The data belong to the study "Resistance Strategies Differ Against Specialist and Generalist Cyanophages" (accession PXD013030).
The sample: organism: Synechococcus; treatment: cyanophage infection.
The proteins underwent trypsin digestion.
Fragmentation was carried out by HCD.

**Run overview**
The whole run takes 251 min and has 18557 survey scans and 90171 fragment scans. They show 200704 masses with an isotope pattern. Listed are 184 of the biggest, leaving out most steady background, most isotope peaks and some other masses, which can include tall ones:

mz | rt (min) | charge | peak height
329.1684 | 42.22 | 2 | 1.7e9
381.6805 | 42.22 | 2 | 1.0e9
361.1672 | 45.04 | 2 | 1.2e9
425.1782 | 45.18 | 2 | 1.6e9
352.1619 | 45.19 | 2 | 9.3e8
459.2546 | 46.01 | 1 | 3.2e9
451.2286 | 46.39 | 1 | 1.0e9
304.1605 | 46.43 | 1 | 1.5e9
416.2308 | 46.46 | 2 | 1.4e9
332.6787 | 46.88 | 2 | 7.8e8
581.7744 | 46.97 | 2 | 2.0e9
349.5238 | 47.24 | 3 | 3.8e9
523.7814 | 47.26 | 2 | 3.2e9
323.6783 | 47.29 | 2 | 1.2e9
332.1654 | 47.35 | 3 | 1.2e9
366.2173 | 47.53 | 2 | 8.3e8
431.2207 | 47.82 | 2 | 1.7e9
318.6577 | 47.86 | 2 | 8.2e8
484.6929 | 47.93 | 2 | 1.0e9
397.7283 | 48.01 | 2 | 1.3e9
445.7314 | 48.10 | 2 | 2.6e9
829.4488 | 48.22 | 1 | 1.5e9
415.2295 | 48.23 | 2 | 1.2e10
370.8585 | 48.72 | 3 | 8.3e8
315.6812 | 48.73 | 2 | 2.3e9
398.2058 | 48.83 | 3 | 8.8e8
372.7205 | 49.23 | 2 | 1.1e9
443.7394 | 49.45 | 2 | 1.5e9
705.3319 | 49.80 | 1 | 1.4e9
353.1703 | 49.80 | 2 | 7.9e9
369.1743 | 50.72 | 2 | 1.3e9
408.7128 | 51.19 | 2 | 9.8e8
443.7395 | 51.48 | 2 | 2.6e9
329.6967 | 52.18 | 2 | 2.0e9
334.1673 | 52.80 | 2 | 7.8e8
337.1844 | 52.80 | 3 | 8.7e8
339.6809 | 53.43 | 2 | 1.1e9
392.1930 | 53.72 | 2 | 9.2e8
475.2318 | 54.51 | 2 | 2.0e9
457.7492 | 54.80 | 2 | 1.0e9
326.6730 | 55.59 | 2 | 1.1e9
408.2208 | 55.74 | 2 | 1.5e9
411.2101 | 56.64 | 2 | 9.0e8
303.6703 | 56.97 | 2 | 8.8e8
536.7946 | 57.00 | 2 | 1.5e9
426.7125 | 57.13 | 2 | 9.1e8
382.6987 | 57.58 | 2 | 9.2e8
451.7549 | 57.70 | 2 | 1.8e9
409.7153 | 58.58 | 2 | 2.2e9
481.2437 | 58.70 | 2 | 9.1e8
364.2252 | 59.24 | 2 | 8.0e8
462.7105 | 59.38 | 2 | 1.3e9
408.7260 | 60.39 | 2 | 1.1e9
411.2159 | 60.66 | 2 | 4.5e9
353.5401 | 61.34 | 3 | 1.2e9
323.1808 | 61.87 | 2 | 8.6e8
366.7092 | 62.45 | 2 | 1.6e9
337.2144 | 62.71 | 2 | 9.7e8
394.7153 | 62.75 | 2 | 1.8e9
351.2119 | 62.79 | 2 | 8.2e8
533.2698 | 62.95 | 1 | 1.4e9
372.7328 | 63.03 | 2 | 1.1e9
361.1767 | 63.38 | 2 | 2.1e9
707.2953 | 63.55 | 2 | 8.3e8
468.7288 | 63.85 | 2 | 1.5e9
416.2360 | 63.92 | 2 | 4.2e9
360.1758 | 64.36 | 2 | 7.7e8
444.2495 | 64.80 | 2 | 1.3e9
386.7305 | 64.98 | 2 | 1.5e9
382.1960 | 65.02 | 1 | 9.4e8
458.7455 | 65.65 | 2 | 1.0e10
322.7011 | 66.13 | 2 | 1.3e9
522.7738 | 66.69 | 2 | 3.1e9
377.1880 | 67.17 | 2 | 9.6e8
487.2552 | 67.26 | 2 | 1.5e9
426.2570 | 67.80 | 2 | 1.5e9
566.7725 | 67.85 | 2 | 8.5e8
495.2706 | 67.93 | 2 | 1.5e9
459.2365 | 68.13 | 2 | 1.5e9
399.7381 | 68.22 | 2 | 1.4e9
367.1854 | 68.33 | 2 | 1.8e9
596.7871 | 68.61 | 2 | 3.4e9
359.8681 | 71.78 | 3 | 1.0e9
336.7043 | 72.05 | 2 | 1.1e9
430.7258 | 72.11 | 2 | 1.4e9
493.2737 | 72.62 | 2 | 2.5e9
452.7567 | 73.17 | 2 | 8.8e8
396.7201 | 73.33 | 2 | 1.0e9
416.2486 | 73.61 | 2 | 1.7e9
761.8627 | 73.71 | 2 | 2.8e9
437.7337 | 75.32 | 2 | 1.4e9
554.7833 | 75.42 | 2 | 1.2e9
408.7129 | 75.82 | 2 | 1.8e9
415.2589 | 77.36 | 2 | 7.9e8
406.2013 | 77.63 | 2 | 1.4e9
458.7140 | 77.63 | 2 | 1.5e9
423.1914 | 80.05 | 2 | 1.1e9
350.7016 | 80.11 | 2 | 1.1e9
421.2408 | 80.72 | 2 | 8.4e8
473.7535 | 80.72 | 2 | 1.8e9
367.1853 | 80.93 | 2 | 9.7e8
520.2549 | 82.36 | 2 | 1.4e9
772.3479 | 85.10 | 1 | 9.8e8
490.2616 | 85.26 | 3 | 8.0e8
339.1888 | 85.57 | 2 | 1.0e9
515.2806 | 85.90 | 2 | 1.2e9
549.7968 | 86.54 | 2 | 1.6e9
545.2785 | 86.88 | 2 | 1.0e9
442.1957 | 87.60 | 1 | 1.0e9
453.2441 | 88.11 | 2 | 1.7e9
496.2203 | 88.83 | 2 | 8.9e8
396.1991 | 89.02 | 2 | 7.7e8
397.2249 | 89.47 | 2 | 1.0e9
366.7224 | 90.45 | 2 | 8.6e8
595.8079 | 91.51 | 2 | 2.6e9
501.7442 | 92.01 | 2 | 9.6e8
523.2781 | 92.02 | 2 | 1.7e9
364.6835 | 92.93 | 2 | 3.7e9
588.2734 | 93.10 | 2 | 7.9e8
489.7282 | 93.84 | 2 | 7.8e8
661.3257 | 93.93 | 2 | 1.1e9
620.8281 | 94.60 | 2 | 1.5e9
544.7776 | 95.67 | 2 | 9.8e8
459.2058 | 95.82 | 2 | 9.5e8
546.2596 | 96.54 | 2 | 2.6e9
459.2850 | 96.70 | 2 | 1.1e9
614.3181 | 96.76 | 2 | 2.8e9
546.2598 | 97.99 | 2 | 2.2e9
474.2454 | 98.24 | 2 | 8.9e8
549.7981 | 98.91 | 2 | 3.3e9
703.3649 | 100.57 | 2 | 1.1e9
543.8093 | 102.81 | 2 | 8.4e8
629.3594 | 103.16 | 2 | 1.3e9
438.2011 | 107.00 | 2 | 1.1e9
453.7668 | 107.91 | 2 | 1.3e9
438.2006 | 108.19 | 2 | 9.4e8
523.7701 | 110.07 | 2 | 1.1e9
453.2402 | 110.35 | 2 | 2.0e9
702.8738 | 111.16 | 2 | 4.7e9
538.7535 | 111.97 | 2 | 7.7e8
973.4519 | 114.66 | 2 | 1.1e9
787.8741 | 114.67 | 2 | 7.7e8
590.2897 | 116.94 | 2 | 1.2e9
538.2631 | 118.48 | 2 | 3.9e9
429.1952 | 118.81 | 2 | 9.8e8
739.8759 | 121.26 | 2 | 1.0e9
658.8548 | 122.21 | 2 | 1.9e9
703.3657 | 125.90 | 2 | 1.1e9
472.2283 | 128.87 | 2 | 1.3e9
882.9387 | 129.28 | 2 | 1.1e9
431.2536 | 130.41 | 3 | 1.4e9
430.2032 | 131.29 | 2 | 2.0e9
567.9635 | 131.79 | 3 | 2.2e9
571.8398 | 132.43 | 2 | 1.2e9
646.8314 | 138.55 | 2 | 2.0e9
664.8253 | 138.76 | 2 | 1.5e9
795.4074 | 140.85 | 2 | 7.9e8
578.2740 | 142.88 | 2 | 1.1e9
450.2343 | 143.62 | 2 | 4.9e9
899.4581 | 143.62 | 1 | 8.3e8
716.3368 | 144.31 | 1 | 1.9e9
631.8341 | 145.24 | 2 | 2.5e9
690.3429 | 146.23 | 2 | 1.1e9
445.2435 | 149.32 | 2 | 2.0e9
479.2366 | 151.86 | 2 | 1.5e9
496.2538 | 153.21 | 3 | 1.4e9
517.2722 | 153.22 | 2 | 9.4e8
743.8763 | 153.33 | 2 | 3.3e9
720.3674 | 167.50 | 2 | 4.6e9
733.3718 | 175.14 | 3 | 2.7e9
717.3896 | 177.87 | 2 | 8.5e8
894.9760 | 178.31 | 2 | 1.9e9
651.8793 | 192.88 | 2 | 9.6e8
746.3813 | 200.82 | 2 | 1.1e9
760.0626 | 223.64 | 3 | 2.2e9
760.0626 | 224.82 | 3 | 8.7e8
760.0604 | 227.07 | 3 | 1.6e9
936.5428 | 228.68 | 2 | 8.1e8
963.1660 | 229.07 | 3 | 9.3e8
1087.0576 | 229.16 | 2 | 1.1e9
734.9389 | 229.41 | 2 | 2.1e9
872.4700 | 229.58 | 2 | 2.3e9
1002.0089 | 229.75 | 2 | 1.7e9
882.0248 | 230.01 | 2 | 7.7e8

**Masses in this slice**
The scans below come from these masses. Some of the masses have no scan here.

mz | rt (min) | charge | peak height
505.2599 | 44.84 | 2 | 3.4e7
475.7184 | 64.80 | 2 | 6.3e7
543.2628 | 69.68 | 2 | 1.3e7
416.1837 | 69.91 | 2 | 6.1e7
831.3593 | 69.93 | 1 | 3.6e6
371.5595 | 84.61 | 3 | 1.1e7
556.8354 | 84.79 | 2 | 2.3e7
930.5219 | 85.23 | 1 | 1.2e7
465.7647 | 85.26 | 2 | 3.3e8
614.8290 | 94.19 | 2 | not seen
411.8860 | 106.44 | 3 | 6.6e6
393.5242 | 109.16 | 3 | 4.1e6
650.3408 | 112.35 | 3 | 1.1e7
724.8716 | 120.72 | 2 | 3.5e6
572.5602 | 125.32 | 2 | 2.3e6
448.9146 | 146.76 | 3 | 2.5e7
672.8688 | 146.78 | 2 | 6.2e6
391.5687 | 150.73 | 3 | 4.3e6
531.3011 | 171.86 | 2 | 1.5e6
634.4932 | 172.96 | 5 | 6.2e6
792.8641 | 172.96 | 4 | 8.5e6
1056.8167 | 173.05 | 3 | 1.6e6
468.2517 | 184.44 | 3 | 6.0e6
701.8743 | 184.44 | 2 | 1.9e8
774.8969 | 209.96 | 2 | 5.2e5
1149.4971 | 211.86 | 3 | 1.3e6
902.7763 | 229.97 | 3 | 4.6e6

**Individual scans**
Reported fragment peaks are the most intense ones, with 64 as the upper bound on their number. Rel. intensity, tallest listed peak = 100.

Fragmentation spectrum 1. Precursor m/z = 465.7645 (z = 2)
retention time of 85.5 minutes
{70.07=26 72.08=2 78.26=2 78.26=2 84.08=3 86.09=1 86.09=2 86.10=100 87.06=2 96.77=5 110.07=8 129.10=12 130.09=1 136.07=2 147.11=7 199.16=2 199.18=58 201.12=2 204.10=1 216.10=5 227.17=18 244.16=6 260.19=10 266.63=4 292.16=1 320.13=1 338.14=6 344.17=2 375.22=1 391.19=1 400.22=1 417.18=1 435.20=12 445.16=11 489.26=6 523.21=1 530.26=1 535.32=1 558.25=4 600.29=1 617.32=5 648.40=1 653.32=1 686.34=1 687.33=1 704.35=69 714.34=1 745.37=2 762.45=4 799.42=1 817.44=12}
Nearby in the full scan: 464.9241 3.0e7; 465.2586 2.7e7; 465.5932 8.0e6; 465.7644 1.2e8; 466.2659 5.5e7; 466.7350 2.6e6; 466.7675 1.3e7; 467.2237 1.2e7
Ions assigned: 147.11 (y1 +K) | 260.19 (y2 +I) | 375.22 (y3 +D) | 489.26 (y4 +N) | 617.32 (y5 +Q) | 704.35 (y6 +S) | 817.44 (y7 +L) | 227.17 (b2 +LL) | 129.10 (y1-H2O) | 130.09 (y1-NH3) | 600.29 (y5-NH3) | 686.34 (y6-H2O) | 687.33 (y6-NH3) | 344.17 (y6-NH3 2+) | 653.32 (b6-H2O) | 199.18 (a2) | 201.12 (int. LS) | 216.10 (int. SQ) | 445.16 (int. SQND) | 84.08 (Imm-K-NH3) | 86.10 (Imm-L/I) | 87.06 (Imm-N)
ID: LLSQNDIK
Reliability: very strong

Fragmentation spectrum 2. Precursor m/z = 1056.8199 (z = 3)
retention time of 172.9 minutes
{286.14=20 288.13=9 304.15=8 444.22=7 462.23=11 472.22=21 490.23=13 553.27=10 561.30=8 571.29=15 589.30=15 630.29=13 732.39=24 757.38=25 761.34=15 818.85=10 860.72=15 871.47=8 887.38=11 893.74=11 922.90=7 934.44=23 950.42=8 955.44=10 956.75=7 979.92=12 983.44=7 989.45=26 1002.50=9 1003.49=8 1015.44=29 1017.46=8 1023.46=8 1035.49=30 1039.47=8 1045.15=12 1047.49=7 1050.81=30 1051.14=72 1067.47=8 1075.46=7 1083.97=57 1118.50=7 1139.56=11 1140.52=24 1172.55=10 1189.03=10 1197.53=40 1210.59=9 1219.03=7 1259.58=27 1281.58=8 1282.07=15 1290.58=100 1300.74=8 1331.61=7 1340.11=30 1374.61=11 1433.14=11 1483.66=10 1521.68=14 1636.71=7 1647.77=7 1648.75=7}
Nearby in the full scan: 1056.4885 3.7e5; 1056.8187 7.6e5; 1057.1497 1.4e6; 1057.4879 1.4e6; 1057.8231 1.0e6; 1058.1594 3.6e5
Ions assigned: 732.39 (y6) | 934.44 (y8 +SD) | 1035.49 (y9 +T) | 1172.55 (y10 +H) | 1259.58 (y11 +S) | 630.29 (y11 2+) | 1374.61 (y12 +D) | 1521.68 (y13 +F) | 761.34 (y13 2+) | 1636.71 (y14 +D) | 818.85 (y14 2+) | 887.38 (y15 2+ +H) | 922.90 (y16 2+ +A) | 979.92 (y17 2+ +N) | 1015.44 (y18 2+ +A) | 1083.97 (y19 2+ +H) | 1140.52 (y20 2+ +L) | 1197.53 (y21 2+ +N) | 1290.58 (y22 2+ +W) | 1433.14 (y24 2+ +WV) | 1483.66 (y25 2+ +T) | 989.45 (y25 3+) | 304.15 (b3 +TTT) | 490.23 (b4 +W) | 589.30 (b5 +V) | 1002.50 (b8 +WNL) | 1139.56 (b9 +H) | 1210.59 (b10 +A) | 1647.77 (b14) | 955.44 (b16 2+ +FD) | 1067.47 (b18 2+ +SH) | 1219.03 (b21 2+ +TSD) | 1340.11 (b23 2+ +LE) | 1075.46 (y19-NH3 2+) | 1189.03 (y21-NH3 2+) | 1281.58 (y22-H2O 2+) | 1282.07 (y22-NH3 2+) | 286.14 (b3-H2O) | 472.22 (b4-H2O) | 571.29 (b5-H2O) | 462.23 (a4) | 561.30 (a5) | 1050.81 (precursor-H2O 3+) | 1051.14 (precursor-NH3 3+) | 288.13 (int. TW)
ID: TTTWVWNLHANAHDFDSHTSDLEEVSR
Reliability: very strong

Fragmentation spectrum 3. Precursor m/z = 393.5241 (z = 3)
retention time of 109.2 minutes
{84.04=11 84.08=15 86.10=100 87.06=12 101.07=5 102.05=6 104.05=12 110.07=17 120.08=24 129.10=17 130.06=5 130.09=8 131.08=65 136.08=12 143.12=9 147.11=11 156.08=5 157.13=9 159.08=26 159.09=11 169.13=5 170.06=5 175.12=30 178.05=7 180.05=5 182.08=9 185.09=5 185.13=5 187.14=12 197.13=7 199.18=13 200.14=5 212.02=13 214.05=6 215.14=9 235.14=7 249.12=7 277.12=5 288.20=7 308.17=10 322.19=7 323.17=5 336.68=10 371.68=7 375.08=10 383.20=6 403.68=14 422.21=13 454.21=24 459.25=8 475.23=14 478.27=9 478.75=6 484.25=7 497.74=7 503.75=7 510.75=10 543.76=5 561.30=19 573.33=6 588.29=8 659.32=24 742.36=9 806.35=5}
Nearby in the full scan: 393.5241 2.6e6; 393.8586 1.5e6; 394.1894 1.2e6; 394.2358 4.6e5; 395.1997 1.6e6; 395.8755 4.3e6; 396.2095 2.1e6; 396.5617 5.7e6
Ions assigned: 175.12 (y1 +R) | 322.19 (y2 +F) | 588.29 (y4 +EH) | 659.32 (y5 +A) | 806.35 (y6 +M[Oxidation]) | 403.68 (y6 2+) | 454.21 (y7 2+ +T) | 510.75 (y8 2+ +L) | 159.08 (b2 +SA) | 742.36 (y6-CH4SO) | 371.68 (y6-CH4SO 2+) | 422.21 (y7-CH4SO 2+) | 478.75 (y8-CH4SO 2+) | 131.08 (a2) | 157.13 (int. AL-CO) | 185.13 (int. AL) | 187.14 (int. LT-CO) | 197.13 (int. LT-H2O) | 215.14 (int. LT) | 84.04 (Imm-E-H2O) | 86.10 (Imm-L/I) | 102.05 (Imm-E) | 104.05 (Imm-M) | 110.07 (Imm-H) | 120.08 (Imm-F)
ID: SALTM[Oxidation]AEHFR
Reliability: very strong

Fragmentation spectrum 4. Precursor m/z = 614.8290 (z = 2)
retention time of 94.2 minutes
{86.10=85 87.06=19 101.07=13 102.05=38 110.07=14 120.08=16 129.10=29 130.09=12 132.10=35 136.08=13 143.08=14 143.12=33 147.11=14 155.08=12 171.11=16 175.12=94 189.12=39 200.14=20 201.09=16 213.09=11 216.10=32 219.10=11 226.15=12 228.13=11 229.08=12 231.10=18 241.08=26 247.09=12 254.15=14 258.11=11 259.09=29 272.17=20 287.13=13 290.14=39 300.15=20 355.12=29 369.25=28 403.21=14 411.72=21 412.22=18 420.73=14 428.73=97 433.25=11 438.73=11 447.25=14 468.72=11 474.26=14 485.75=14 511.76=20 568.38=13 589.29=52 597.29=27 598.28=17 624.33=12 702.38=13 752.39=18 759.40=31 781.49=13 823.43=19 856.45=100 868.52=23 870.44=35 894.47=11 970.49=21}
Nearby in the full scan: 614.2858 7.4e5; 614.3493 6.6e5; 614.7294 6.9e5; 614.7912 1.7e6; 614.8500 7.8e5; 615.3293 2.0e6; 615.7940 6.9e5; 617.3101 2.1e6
Ions assigned: 132.10 (y1 +I) | 189.12 (y2 +G) | 228.13 (b2 +QV) | 420.73 (b7 2+) | 171.11 (y2-H2O) | 300.15 (y3-H2O) | 624.33 (b5-NH3) | 752.39 (b6-NH3) | 823.43 (b7-NH3) | 411.72 (b7-H2O 2+) | 412.22 (b7-NH3 2+) | 894.47 (b8-NH3) | 447.25 (b8-H2O 2+) | 511.76 (b9-H2O 2+) | 101.07 (a1) | 200.14 (a2) | 258.11 (int. AEG) | 86.10 (Imm-L/I) | 102.05 (Imm-E)
ID: QVEK[Carbamidomethyl]VQAAEGI
Reliability: very weak
Alternative assignments: QVE[Carbamidomethyl]KVQAAEGI (very weak)

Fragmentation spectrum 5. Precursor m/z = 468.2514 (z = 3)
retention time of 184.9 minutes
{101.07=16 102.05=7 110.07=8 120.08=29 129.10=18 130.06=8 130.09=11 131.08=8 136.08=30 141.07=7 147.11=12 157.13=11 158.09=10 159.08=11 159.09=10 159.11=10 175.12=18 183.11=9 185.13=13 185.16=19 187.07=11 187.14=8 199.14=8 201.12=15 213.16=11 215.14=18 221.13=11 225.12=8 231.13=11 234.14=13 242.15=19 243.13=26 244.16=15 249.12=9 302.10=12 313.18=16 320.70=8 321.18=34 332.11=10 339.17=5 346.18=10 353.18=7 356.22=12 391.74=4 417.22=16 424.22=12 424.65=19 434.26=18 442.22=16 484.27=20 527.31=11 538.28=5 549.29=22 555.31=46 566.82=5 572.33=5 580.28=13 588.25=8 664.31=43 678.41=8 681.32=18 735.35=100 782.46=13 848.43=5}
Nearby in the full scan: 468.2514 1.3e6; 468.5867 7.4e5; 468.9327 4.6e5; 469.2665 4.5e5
Ions assigned: no assignments
ID: unidentified

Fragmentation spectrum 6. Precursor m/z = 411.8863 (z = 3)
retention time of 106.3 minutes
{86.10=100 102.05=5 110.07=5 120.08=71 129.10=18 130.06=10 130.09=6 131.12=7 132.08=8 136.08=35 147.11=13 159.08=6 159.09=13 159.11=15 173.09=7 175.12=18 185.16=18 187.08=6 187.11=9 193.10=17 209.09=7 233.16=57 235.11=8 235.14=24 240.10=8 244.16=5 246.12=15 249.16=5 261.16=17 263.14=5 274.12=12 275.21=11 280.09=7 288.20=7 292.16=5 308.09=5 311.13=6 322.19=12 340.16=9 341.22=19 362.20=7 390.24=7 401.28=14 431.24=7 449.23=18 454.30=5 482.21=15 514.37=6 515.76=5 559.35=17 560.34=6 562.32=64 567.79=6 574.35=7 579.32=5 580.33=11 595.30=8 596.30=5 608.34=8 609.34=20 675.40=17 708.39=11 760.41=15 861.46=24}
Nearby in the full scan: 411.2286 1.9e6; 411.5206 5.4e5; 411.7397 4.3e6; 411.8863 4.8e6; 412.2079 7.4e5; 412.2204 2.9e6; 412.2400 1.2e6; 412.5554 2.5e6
Ions assigned: 147.11 (y1 +K) | 275.21 (y2 +K) | 390.24 (y3 +D) | 574.35 (y5 +AL) | 760.41 (y7 +GE) | 861.46 (y8 +T) | 431.24 (y8 2+) | 567.79 (y10 2+ +SW) | 187.11 (b2 +VS) | 129.10 (y1-H2O) | 130.09 (y1-NH3) | 515.76 (y9-NH3 2+) | 159.11 (a2) | 86.10 (Imm-L/I) | 102.05 (Imm-E) | 159.09 (Imm-W)
ID: VSWTGEALDKK
Reliability: very strong

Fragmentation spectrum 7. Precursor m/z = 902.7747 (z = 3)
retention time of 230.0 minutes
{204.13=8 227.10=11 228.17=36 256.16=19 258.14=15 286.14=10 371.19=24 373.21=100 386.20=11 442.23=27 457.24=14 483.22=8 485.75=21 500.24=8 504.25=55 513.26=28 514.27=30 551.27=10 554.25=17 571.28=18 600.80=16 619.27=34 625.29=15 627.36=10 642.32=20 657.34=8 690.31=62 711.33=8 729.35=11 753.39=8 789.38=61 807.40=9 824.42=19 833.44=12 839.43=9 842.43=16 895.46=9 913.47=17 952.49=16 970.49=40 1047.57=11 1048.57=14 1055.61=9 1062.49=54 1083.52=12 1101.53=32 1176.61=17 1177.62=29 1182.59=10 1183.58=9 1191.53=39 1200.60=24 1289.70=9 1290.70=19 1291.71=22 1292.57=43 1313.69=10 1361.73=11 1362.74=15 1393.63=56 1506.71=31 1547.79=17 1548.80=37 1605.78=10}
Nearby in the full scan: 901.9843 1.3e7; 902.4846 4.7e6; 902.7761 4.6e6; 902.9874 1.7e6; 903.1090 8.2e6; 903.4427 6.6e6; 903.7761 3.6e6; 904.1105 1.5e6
Ions assigned: 373.21 (y3 +PEK) | 504.25 (y4 +M) | 619.27 (y5 +D) | 690.31 (y6 +A) | 789.38 (y7 +V) | 1062.49 (y9 +C[Carbamidomethyl]I) | 1191.53 (y10 +E) | 1292.57 (y11 +T) | 1393.63 (y12 +T) | 1506.71 (y13 +L) | 1605.78 (y14 +V) | 258.14 (b3 +SGL) | 386.20 (b4 +Q) | 500.24 (b5 +N) | 571.28 (b6 +A) | 642.32 (b7 +A) | 729.35 (b8 +S) | 842.43 (b9 +I) | 913.47 (b10 +A) | 970.49 (b11 +G) | 1101.53 (b12 +M) | 1200.60 (b13 +V) | 1313.69 (b14 +L) | 483.22 (b5-NH3) | 554.25 (b6-NH3) | 625.29 (b7-NH3) | 711.33 (b8-H2O) | 824.42 (b9-H2O) | 895.46 (b10-H2O) | 952.49 (b11-H2O) | 1083.52 (b12-H2O) | 1182.59 (b13-H2O) | 1183.58 (b13-NH3) | 227.10 (int. PE) | 286.14 (int. VAD)
ID: SGLQNAASIAGMVLTTEC[Carbamidomethyl]IVADMPEK
Reliability: very strong

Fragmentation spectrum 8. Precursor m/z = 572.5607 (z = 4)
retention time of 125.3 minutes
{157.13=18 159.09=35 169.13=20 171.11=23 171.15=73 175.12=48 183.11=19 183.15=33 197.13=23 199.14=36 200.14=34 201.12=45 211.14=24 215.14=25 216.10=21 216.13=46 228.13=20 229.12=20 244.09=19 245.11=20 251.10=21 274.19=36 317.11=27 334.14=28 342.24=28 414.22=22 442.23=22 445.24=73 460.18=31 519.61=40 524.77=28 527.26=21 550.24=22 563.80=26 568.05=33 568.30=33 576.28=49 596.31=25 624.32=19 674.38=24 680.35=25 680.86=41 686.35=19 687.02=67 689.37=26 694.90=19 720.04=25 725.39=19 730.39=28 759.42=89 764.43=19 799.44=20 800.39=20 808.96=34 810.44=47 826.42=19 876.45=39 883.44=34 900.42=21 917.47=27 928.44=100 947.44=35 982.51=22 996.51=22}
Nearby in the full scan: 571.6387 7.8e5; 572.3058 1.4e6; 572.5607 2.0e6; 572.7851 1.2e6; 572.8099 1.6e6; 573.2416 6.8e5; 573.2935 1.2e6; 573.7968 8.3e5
Ions assigned: 445.24 (y5) | 576.28 (y6 +M) | 689.37 (y7 +L) | 826.42 (y8 +H) | 883.44 (y9 +G) | 442.23 (y9 2+) | 982.51 (y10 +V) | 680.86 (y14 2+) | 730.39 (y15 2+ +V) | 687.02 (y20 3+) | 720.04 (y21 3+ +V) | 414.22 (b7 2+) | 596.31 (b11 2+) | 799.44 (b15 2+) | 216.13 (y2-H2O) | 211.14 (b2-NH3) | 568.05 (precursor-NH3 4+) | 568.30 (precursor-NH3 4+ isotope)
ID: KVVAYHEVGHAIVGHLMPGGSK via the M+1 peak
Reliability: very strong

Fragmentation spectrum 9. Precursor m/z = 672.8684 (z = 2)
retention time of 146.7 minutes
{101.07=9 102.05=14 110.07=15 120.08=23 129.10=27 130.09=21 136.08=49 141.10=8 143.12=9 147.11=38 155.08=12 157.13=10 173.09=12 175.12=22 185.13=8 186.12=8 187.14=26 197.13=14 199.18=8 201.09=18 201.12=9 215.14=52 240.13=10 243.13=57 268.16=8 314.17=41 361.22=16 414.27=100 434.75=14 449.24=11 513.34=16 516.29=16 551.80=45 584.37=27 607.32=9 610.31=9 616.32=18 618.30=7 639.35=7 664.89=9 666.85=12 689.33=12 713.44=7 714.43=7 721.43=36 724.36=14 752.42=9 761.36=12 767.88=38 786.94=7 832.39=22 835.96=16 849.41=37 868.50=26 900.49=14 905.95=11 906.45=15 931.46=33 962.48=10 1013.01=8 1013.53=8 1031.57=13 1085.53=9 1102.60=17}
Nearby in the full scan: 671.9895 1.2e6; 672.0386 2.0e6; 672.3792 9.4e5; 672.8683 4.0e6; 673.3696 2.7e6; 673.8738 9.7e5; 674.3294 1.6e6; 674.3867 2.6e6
Ions assigned: 147.11 (y1 +K) | 414.27 (y4 +PGI) | 513.34 (y5 +V) | 584.37 (y6 +A) | 721.43 (y7 +H) | 361.22 (y7 2+) | 868.50 (y8 +F) | 434.75 (y8 2+) | 1031.57 (y9 +Y) | 516.29 (y9 2+) | 1102.60 (y10 +A) | 551.80 (y10 2+) | 616.32 (y11 2+ +E) | 243.13 (b2 +LE) | 314.17 (b3 +A) | 761.36 (b6 +YFH) | 832.39 (b7 +A) | 931.46 (b8 +V) | 1085.53 (b10 +PG) | 129.10 (y1-H2O) | 130.09 (y1-NH3) | 607.32 (y11-H2O 2+) | 215.14 (a2) | 155.08 (int. PG) | 173.09 (int. EA-CO) | 197.13 (int. VP) | 201.09 (int. EA) | 268.16 (int. AVP) | 102.05 (Imm-E) | 110.07 (Imm-H) | 120.08 (Imm-F) | 136.08 (Imm-Y)
ID: LEAYFHAVPGIK
Reliability: moderate
Alternative assignments: LEAYFHAVPGLK (very weak)

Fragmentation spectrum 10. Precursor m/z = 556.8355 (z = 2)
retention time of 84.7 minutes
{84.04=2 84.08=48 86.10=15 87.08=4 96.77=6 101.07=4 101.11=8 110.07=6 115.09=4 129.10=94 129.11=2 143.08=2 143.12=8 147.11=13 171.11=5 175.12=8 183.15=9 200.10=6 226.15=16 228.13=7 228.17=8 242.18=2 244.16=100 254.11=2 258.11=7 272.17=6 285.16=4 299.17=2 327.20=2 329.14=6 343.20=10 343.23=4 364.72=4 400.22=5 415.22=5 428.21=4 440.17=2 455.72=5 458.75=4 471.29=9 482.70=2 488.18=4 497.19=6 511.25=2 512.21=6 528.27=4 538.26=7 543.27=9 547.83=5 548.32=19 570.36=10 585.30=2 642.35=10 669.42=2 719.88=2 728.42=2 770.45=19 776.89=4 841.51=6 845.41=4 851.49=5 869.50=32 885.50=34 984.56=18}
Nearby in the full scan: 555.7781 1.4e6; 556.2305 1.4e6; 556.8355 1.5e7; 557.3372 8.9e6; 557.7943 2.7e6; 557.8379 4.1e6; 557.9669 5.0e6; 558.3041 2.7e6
Ions assigned: 147.11 (y1 +K) | 244.16 (y2 +P) | 343.23 (y3 +V) | 471.29 (y5 +GA) | 570.36 (y6 +V) | 669.42 (y7 +V) | 885.50 (y9 +DT) | 984.56 (y10 +V) | 228.17 (b2 +KV) | 343.20 (b3 +D) | 869.50 (b9) | 129.10 (y1-H2O) | 226.15 (y2-H2O) | 851.49 (b9-H2O) | 101.11 (a1) | 841.51 (a9) | 547.83 (precursor-H2O 2+) | 548.32 (precursor-NH3 2+) | 143.12 (int. AV-CO) | 171.11 (int. AV) | 228.13 (int. VGA) | 327.20 (int. VVGA) | 415.22 (int. VDTV) | 84.08 (Imm-K-NH3)
ID: KVDTVVGAVPK
Reliability: very strong

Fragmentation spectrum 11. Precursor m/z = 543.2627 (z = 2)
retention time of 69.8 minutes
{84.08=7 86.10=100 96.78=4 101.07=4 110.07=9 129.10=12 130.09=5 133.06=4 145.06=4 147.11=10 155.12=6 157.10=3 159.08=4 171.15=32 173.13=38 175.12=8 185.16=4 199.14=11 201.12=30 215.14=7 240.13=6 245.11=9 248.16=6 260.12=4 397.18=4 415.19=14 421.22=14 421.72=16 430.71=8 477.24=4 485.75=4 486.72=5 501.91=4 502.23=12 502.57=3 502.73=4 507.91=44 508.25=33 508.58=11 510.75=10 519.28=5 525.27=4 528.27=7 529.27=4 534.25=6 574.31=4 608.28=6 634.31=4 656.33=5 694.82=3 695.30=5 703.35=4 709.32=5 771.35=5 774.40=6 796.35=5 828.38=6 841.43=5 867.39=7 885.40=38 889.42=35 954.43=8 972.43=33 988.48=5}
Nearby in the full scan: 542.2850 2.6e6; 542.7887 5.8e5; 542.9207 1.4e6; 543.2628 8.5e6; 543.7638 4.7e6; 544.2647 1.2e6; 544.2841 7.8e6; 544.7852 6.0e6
Ions assigned: 415.19 (y4) | 528.27 (y5 +L) | 656.33 (y6 +Q) | 771.35 (y7 +D) | 828.38 (y8 +G) | 885.40 (y9 +G) | 972.43 (y10 +S) | 486.72 (y10 2+) | 201.12 (b2 +LS) | 159.08 (y2-H2O) | 260.12 (y3-H2O) | 397.18 (y4-H2O) | 867.39 (y9-H2O) | 954.43 (y10-H2O) | 240.13 (b3-H2O) | 173.13 (a2) | 534.25 (precursor-H2O 2+) | 145.06 (int. SG) | 86.10 (Imm-L/I) | 101.07 (Imm-Q) | 110.07 (Imm-H)
ID: LSGGDQLHTGT
Reliability: very strong

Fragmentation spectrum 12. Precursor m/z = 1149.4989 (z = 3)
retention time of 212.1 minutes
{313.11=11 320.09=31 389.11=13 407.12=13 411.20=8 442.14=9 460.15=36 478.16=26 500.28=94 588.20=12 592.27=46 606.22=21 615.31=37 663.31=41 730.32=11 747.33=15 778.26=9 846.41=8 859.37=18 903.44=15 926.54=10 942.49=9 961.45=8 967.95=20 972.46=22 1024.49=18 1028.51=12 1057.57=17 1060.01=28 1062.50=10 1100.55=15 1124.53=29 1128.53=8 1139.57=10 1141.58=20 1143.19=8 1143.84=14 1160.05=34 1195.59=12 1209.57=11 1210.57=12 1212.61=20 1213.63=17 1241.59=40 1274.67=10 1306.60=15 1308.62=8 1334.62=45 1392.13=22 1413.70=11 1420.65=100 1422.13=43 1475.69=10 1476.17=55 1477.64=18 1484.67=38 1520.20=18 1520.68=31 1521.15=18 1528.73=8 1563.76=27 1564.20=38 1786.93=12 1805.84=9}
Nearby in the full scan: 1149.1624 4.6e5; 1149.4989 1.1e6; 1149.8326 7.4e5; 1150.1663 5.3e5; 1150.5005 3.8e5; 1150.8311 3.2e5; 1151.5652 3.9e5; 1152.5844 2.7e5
Ions assigned: 500.28 (y4) | 615.31 (y5 +D) | 1528.73 (y13) | 846.41 (y14 2+ +Y) | 1805.84 (y15 +N) | 903.44 (y15 2+) | 967.95 (y16 2+ +E) | 1024.49 (y17 2+ +L) | 1060.01 (y18 2+ +A) | 1124.53 (y19 2+ +E) | 1160.05 (y20 2+ +A) | 1241.59 (y21 2+ +Y) | 1334.62 (y23 2+ +GE) | 1392.13 (y24 2+ +D)
ID: DGMSAQ[Deamidated]ADGEYAEALENYQEALTLEEDPIDR via the M+2 peak
Reliability: weak
Alternative assignments: DGMSAQADGEYAEALENYQEALTLEEDPIDR via the M+3 peak (very weak)

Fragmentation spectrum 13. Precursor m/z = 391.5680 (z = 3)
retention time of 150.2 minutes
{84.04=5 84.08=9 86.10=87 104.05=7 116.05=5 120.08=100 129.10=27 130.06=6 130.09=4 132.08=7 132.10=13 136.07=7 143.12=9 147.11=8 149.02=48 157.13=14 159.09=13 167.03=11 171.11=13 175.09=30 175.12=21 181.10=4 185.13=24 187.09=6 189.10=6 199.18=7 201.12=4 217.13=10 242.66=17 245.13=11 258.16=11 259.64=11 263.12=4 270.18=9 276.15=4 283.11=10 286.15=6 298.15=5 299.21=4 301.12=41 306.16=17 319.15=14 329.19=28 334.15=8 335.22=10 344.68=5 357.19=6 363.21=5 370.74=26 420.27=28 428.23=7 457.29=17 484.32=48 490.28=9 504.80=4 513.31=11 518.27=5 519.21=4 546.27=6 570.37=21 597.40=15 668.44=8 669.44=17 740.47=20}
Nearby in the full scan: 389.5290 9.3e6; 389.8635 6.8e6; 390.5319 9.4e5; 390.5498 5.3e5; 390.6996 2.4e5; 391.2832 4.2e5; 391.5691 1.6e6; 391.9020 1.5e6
Ions assigned: 175.12 (y1 +R) | 329.19 (y3 +PG) | 457.29 (y4 +K) | 570.37 (y5 +I) | 669.44 (y6 +V) | 335.22 (y6 2+) | 740.47 (y7 +A) | 370.74 (y7 2+) | 420.27 (y8 2+ +V) | 513.31 (y9 2+ +W) | 334.15 (b2 +FW) | 504.80 (y9-NH3 2+) | 306.16 (a2) | 143.12 (int. VA-CO) | 171.11 (int. VA) | 258.16 (int. WV-CO) | 270.18 (int. VAV) | 286.15 (int. WV) | 357.19 (int. WVA) | 84.08 (Imm-K-NH3) | 86.10 (Imm-L/I) | 120.08 (Imm-F) | 159.09 (Imm-W)
ID: FWVAVIKPGR
Reliability: very strong

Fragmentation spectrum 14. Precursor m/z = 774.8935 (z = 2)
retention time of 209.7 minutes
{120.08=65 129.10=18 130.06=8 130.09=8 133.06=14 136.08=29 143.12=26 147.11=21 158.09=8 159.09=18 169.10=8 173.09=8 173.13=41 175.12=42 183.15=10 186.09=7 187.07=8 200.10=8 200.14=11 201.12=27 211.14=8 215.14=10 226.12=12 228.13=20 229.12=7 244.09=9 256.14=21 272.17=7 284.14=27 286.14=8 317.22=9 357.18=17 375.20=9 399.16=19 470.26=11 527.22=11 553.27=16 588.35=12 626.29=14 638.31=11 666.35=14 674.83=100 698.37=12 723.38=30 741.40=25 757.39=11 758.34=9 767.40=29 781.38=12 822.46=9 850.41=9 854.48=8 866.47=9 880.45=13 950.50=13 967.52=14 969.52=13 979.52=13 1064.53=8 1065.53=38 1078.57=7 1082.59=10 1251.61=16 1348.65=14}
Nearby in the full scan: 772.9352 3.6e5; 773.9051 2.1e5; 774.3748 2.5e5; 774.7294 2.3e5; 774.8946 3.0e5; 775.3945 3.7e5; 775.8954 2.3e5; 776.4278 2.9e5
Ions assigned: 147.11 (y1 +K) | 317.22 (y3 +AV) | 666.35 (y5 +YW) | 723.38 (y6 +G) | 950.50 (y8 +QV) | 1065.53 (y9 +D) | 1251.61 (y10 +W) | 1348.65 (y11 +P) | 674.83 (y11 2+) | 201.12 (b2 +SL) | 129.10 (y1-H2O) | 130.09 (y1-NH3) | 173.13 (a2) | 399.16 (int. PWD) | 527.22 (int. PWDQ) | 626.29 (int. PWDQV) | 136.08 (Imm-Y) | 159.09 (Imm-W)
ID: SLPWDQVGYWAVK
Reliability: very strong

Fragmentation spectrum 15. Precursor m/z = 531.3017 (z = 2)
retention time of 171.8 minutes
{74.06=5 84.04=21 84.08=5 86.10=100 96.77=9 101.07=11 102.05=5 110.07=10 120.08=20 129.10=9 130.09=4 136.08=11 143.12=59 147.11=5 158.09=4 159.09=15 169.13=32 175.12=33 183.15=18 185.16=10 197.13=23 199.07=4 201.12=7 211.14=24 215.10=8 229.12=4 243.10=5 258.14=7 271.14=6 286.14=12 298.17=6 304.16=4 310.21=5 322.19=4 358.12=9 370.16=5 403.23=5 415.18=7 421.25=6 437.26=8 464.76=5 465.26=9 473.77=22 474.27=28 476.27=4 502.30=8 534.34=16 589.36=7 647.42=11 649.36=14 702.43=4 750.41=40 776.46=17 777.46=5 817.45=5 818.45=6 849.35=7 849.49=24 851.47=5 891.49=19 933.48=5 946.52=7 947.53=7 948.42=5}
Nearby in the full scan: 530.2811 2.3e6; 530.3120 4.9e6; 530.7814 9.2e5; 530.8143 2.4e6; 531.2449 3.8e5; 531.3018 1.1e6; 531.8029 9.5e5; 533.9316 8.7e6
Ions assigned: 175.12 (y1 +R) | 322.19 (y2 +F) | 421.25 (y3 +V) | 534.34 (y4 +I) | 647.42 (y5 +I) | 776.46 (y6 +E) | 891.49 (y7 +D) | 286.14 (b2 +[Carbamidomethyl]-LD) | 415.18 (b3 +E) | 158.09 (y1-NH3) | 143.12 (a1) | 258.14 (a2) | 84.04 (Imm-E-H2O) | 86.10 (Imm-L/I) | 102.05 (Imm-E) | 120.08 (Imm-F)
ID: [Carbamidomethyl]-LDEIIVFR
Reliability: strong

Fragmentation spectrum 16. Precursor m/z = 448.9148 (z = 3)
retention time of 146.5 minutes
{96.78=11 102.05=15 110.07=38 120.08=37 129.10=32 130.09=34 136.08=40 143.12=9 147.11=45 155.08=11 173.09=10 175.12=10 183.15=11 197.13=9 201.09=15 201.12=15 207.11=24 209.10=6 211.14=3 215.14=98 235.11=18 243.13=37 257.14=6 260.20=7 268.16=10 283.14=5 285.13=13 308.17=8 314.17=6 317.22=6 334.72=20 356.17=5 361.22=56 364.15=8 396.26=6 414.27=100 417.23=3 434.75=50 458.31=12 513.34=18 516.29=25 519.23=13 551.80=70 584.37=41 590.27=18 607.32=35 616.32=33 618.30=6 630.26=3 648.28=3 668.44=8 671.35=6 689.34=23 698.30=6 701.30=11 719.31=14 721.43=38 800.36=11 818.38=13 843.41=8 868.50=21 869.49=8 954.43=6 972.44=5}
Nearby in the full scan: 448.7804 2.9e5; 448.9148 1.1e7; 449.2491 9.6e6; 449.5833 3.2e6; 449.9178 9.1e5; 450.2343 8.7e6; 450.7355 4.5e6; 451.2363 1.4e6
Ions assigned: 147.11 (y1 +K) | 260.20 (y2 +I) | 317.22 (y3 +G) | 414.27 (y4 +P) | 513.34 (y5 +V) | 584.37 (y6 +A) | 721.43 (y7 +H) | 361.22 (y7 2+) | 868.50 (y8 +F) | 434.75 (y8 2+) | 516.29 (y9 2+ +Y) | 551.80 (y10 2+ +A) | 616.32 (y11 2+ +E) | 243.13 (b2 +LE) | 314.17 (b3 +A) | 129.10 (y1-H2O) | 130.09 (y1-NH3) | 396.26 (y4-H2O) | 607.32 (y11-H2O 2+) | 215.14 (a2) | 155.08 (int. PG) | 173.09 (int. EA-CO) | 197.13 (int. VP) | 201.09 (int. EA) | 207.11 (int. AY-CO) | 209.10 (int. HA) | 235.11 (int. AY) | 257.14 (int. FH-CO) | 268.16 (int. AVP) | 285.13 (int. FH) | 308.17 (int. HAV) | 356.17 (int. FHA) | 364.15 (int. EAY) | 519.23 (int. AYFH) | 102.05 (Imm-E) | 110.07 (Imm-H) | 120.08 (Imm-F) | 136.08 (Imm-Y)
ID: LEAYFHAVPGIK
Reliability: moderate
Alternative assignments: LEAYFHAVPGLK (very weak)

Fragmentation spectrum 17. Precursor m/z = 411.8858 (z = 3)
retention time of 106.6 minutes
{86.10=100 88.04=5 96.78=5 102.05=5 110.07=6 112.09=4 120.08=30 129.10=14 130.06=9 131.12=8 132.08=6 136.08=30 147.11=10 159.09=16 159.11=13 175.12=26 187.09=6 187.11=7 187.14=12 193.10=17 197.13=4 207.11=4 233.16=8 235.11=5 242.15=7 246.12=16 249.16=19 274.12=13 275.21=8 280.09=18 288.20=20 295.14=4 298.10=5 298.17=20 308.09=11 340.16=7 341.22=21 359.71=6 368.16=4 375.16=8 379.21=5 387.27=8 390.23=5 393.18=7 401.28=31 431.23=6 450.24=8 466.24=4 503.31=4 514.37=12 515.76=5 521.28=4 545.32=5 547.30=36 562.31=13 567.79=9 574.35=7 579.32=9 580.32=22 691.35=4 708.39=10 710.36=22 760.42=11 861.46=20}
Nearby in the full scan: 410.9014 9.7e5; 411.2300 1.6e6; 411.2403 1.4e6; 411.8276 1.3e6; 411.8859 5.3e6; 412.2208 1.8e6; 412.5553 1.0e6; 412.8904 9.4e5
Same precursor as scan 6 and at about the same time. Recurring here: scan 6's y1, y2, y3, y5, y7, y8, y8 2+ and y10 2+.
Ions assigned: 147.11 (y1 +K) | 275.21 (y2 +K) | 390.23 (y3 +D) | 503.31 (y4 +L) | 574.35 (y5 +A) | 760.42 (y7 +GE) | 861.46 (y8 +T) | 431.23 (y8 2+) | 567.79 (y10 2+ +SW) | 187.11 (b2 +VS) | 129.10 (y1-H2O) | 515.76 (y9-NH3 2+) | 159.11 (a2) | 375.16 (int. SWT) | 86.10 (Imm-L/I) | 88.04 (Imm-D) | 102.05 (Imm-E) | 159.09 (Imm-W)
ID: VSWTGEALDKK
Reliability: very strong

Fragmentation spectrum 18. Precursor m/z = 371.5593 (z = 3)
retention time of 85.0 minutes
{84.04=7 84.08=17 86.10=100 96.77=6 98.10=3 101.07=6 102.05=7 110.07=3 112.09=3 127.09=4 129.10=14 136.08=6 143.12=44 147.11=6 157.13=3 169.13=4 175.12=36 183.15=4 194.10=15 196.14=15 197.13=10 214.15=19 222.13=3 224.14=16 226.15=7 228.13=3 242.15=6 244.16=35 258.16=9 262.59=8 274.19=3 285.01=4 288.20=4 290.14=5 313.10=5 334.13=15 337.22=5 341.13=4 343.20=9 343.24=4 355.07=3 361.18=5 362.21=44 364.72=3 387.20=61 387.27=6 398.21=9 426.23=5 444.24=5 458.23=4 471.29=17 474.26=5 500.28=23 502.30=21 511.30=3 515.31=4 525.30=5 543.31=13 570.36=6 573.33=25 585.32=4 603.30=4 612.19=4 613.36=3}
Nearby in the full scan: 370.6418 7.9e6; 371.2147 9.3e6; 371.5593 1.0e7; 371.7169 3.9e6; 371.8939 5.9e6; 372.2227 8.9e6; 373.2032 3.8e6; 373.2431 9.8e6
The same neutral mass as scan 10, at another charge and at about the same time. The peaks in common include that scan's y1, y2, y5 and y6.
Ions assigned: 147.11 (y1 +K) | 244.16 (y2 +P) | 471.29 (y5 +GAV) | 570.36 (y6 +V) | 444.24 (b4) | 543.31 (b5 +V) | 129.10 (y1-H2O) | 226.15 (y2-H2O) | 426.23 (b4-H2O) | 525.30 (b5-H2O) | 515.31 (a5) | 84.08 (Imm-K-NH3)
ID: KVDTVVGAVPK
Reliability: strong

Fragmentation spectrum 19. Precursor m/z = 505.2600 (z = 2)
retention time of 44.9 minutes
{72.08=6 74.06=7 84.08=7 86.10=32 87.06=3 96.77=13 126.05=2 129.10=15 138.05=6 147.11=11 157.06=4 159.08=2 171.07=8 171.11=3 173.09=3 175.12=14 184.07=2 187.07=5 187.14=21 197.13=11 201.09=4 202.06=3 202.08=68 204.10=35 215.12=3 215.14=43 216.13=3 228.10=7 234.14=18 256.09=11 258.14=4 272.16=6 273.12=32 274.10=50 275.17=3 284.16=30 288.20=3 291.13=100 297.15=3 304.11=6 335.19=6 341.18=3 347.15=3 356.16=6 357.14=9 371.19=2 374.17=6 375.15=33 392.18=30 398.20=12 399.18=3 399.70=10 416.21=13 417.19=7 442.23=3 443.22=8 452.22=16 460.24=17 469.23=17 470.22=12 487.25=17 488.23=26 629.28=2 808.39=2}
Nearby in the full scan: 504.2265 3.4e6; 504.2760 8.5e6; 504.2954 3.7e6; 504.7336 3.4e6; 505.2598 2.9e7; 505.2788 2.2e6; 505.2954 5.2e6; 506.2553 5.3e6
Ions assigned: no assignments
ID: no confident match

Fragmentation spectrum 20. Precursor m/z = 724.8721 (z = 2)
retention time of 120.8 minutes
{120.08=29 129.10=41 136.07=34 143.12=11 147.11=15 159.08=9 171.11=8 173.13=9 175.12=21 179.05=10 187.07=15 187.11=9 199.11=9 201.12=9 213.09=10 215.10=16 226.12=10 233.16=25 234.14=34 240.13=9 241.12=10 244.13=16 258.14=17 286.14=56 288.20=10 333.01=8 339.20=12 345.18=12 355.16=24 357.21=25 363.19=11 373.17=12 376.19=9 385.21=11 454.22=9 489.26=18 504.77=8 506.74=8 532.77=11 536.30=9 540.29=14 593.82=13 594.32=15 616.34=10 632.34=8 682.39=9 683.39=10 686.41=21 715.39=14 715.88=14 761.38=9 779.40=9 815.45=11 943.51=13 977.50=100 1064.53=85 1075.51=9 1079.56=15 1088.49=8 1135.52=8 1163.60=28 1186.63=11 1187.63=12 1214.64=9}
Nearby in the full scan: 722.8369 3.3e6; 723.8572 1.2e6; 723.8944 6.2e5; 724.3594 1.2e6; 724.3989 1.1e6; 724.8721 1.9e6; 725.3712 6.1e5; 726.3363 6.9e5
Ions assigned: 175.12 (y1 +R) | 288.20 (y2 +I) | 616.34 (y5 +AQE) | 779.40 (y6 +Y) | 977.50 (y8 +PT) | 489.26 (y8 2+) | 1064.53 (y9 +S) | 532.77 (y9 2+) | 1163.60 (y10 +V) | 215.10 (b2 +VN[Deamidated]) | 286.14 (b3 +A) | 385.21 (b4 +V) | 454.22 (b5-H2O) | 187.11 (a2) | 258.14 (a3) | 357.21 (a4) | 143.12 (int. AV-CO) | 159.08 (int. N[Deamidated]A-CO) | 171.11 (int. AV) | 187.07 (int. N[Deamidated]A) | 199.11 (int. PT) | 373.17 (int. N[Deamidated]AVS) | 136.07 (Imm-Y)
ID: VN[Deamidated]AVSPTYAQEIR
Reliability: very strong

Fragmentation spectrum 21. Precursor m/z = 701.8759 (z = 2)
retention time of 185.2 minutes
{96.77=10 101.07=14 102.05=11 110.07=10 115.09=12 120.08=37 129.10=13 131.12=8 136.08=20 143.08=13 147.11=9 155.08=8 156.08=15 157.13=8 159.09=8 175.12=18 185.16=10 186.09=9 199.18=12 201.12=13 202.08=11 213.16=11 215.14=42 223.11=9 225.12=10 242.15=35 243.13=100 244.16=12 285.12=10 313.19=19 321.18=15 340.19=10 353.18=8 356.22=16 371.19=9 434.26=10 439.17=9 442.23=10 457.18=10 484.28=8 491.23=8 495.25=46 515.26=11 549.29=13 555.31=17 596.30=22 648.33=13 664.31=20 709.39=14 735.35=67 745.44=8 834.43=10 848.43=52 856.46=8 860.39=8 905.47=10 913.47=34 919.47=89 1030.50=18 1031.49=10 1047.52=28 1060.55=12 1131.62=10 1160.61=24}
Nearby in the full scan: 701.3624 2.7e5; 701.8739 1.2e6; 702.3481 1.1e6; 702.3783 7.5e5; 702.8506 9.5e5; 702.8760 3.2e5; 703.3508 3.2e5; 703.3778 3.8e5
Ions assigned: no assignments
ID: no peptide assigned

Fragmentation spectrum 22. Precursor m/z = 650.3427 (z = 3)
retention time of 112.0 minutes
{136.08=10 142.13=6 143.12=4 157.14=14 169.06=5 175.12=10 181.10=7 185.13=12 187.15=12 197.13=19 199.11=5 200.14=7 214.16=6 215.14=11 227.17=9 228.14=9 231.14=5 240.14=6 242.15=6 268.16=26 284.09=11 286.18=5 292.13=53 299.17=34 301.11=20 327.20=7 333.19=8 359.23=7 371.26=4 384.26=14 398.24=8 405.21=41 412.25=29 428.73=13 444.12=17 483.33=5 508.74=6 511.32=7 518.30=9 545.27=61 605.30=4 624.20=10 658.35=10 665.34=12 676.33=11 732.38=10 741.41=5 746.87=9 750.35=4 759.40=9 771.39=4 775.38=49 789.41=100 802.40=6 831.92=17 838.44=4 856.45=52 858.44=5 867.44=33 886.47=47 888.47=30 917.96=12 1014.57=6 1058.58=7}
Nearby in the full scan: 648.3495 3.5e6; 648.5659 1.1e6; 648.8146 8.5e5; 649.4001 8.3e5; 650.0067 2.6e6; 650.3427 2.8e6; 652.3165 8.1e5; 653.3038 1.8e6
Ions assigned: no assignments
ID: no confident match

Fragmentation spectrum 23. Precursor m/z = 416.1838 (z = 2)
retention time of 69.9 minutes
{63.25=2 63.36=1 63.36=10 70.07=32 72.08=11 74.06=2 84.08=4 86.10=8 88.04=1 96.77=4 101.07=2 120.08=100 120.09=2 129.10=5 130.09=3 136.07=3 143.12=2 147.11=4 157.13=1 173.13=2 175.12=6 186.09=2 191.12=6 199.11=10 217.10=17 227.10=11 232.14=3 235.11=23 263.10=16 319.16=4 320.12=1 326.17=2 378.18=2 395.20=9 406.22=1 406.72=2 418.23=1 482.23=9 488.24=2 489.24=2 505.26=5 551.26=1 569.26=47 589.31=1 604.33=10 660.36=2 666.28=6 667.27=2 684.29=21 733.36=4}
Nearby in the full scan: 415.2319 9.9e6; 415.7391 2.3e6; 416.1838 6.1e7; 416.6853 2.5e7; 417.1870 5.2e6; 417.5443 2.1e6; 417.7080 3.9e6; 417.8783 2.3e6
Ions assigned: 175.12 (y1 +R) | 232.14 (y2 +G) | 395.20 (y3 +Y) | 482.23 (y4 +S) | 569.26 (y5 +S) | 684.29 (y6 +D) | 263.10 (b2 +FD) | 378.18 (y3-NH3) | 551.26 (y5-H2O) | 666.28 (y6-H2O) | 667.27 (y6-NH3) | 235.11 (a2) | 88.04 (Imm-D) | 120.08 (Imm-F) | 136.07 (Imm-Y)
ID: FDSSYGR
Reliability: very strong

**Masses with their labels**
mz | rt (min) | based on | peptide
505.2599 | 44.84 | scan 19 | unlabelled
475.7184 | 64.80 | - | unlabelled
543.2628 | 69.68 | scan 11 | LSGGDQLHTGT
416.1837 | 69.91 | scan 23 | FDSSYGR
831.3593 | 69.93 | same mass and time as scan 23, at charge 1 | FDSSYGR
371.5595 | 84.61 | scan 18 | KVDTVVGAVPK
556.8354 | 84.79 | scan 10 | KVDTVVGAVPK
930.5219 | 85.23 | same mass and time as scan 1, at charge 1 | LLSQNDIK
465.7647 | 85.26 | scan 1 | LLSQNDIK
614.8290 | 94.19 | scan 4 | QVEK[Carbamidomethyl]VQAAEGI (only a guess)
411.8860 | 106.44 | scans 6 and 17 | VSWTGEALDKK
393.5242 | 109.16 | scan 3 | SALTM[Oxidation]AEHFR
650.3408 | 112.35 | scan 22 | unlabelled
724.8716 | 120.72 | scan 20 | VN[Deamidated]AVSPTYAQEIR
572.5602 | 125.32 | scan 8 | KVVAYHEVGHAIVGHLMPGGSK via the M+1 peak
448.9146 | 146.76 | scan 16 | LEAYFHAVPGIK (I or L uncertain)
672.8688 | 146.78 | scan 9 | LEAYFHAVPGIK (I or L uncertain)
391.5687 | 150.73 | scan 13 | FWVAVIKPGR
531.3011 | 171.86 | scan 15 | [Carbamidomethyl]-LDEIIVFR
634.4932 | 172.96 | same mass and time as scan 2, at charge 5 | TTTWVWNLHANAHDFDSHTSDLEEVSR
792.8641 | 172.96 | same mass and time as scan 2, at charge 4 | TTTWVWNLHANAHDFDSHTSDLEEVSR
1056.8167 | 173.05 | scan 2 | TTTWVWNLHANAHDFDSHTSDLEEVSR
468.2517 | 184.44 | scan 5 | unlabelled
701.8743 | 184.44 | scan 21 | unlabelled
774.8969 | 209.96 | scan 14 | SLPWDQVGYWAVK
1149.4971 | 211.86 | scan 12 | DGMSAQ[Deamidated]ADGEYAEALENYQEALTLEEDPIDR via the M+2 peak (uncertain)
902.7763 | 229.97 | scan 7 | SGLQNAASIAGMVLTTEC[Carbamidomethyl]IVADMPEK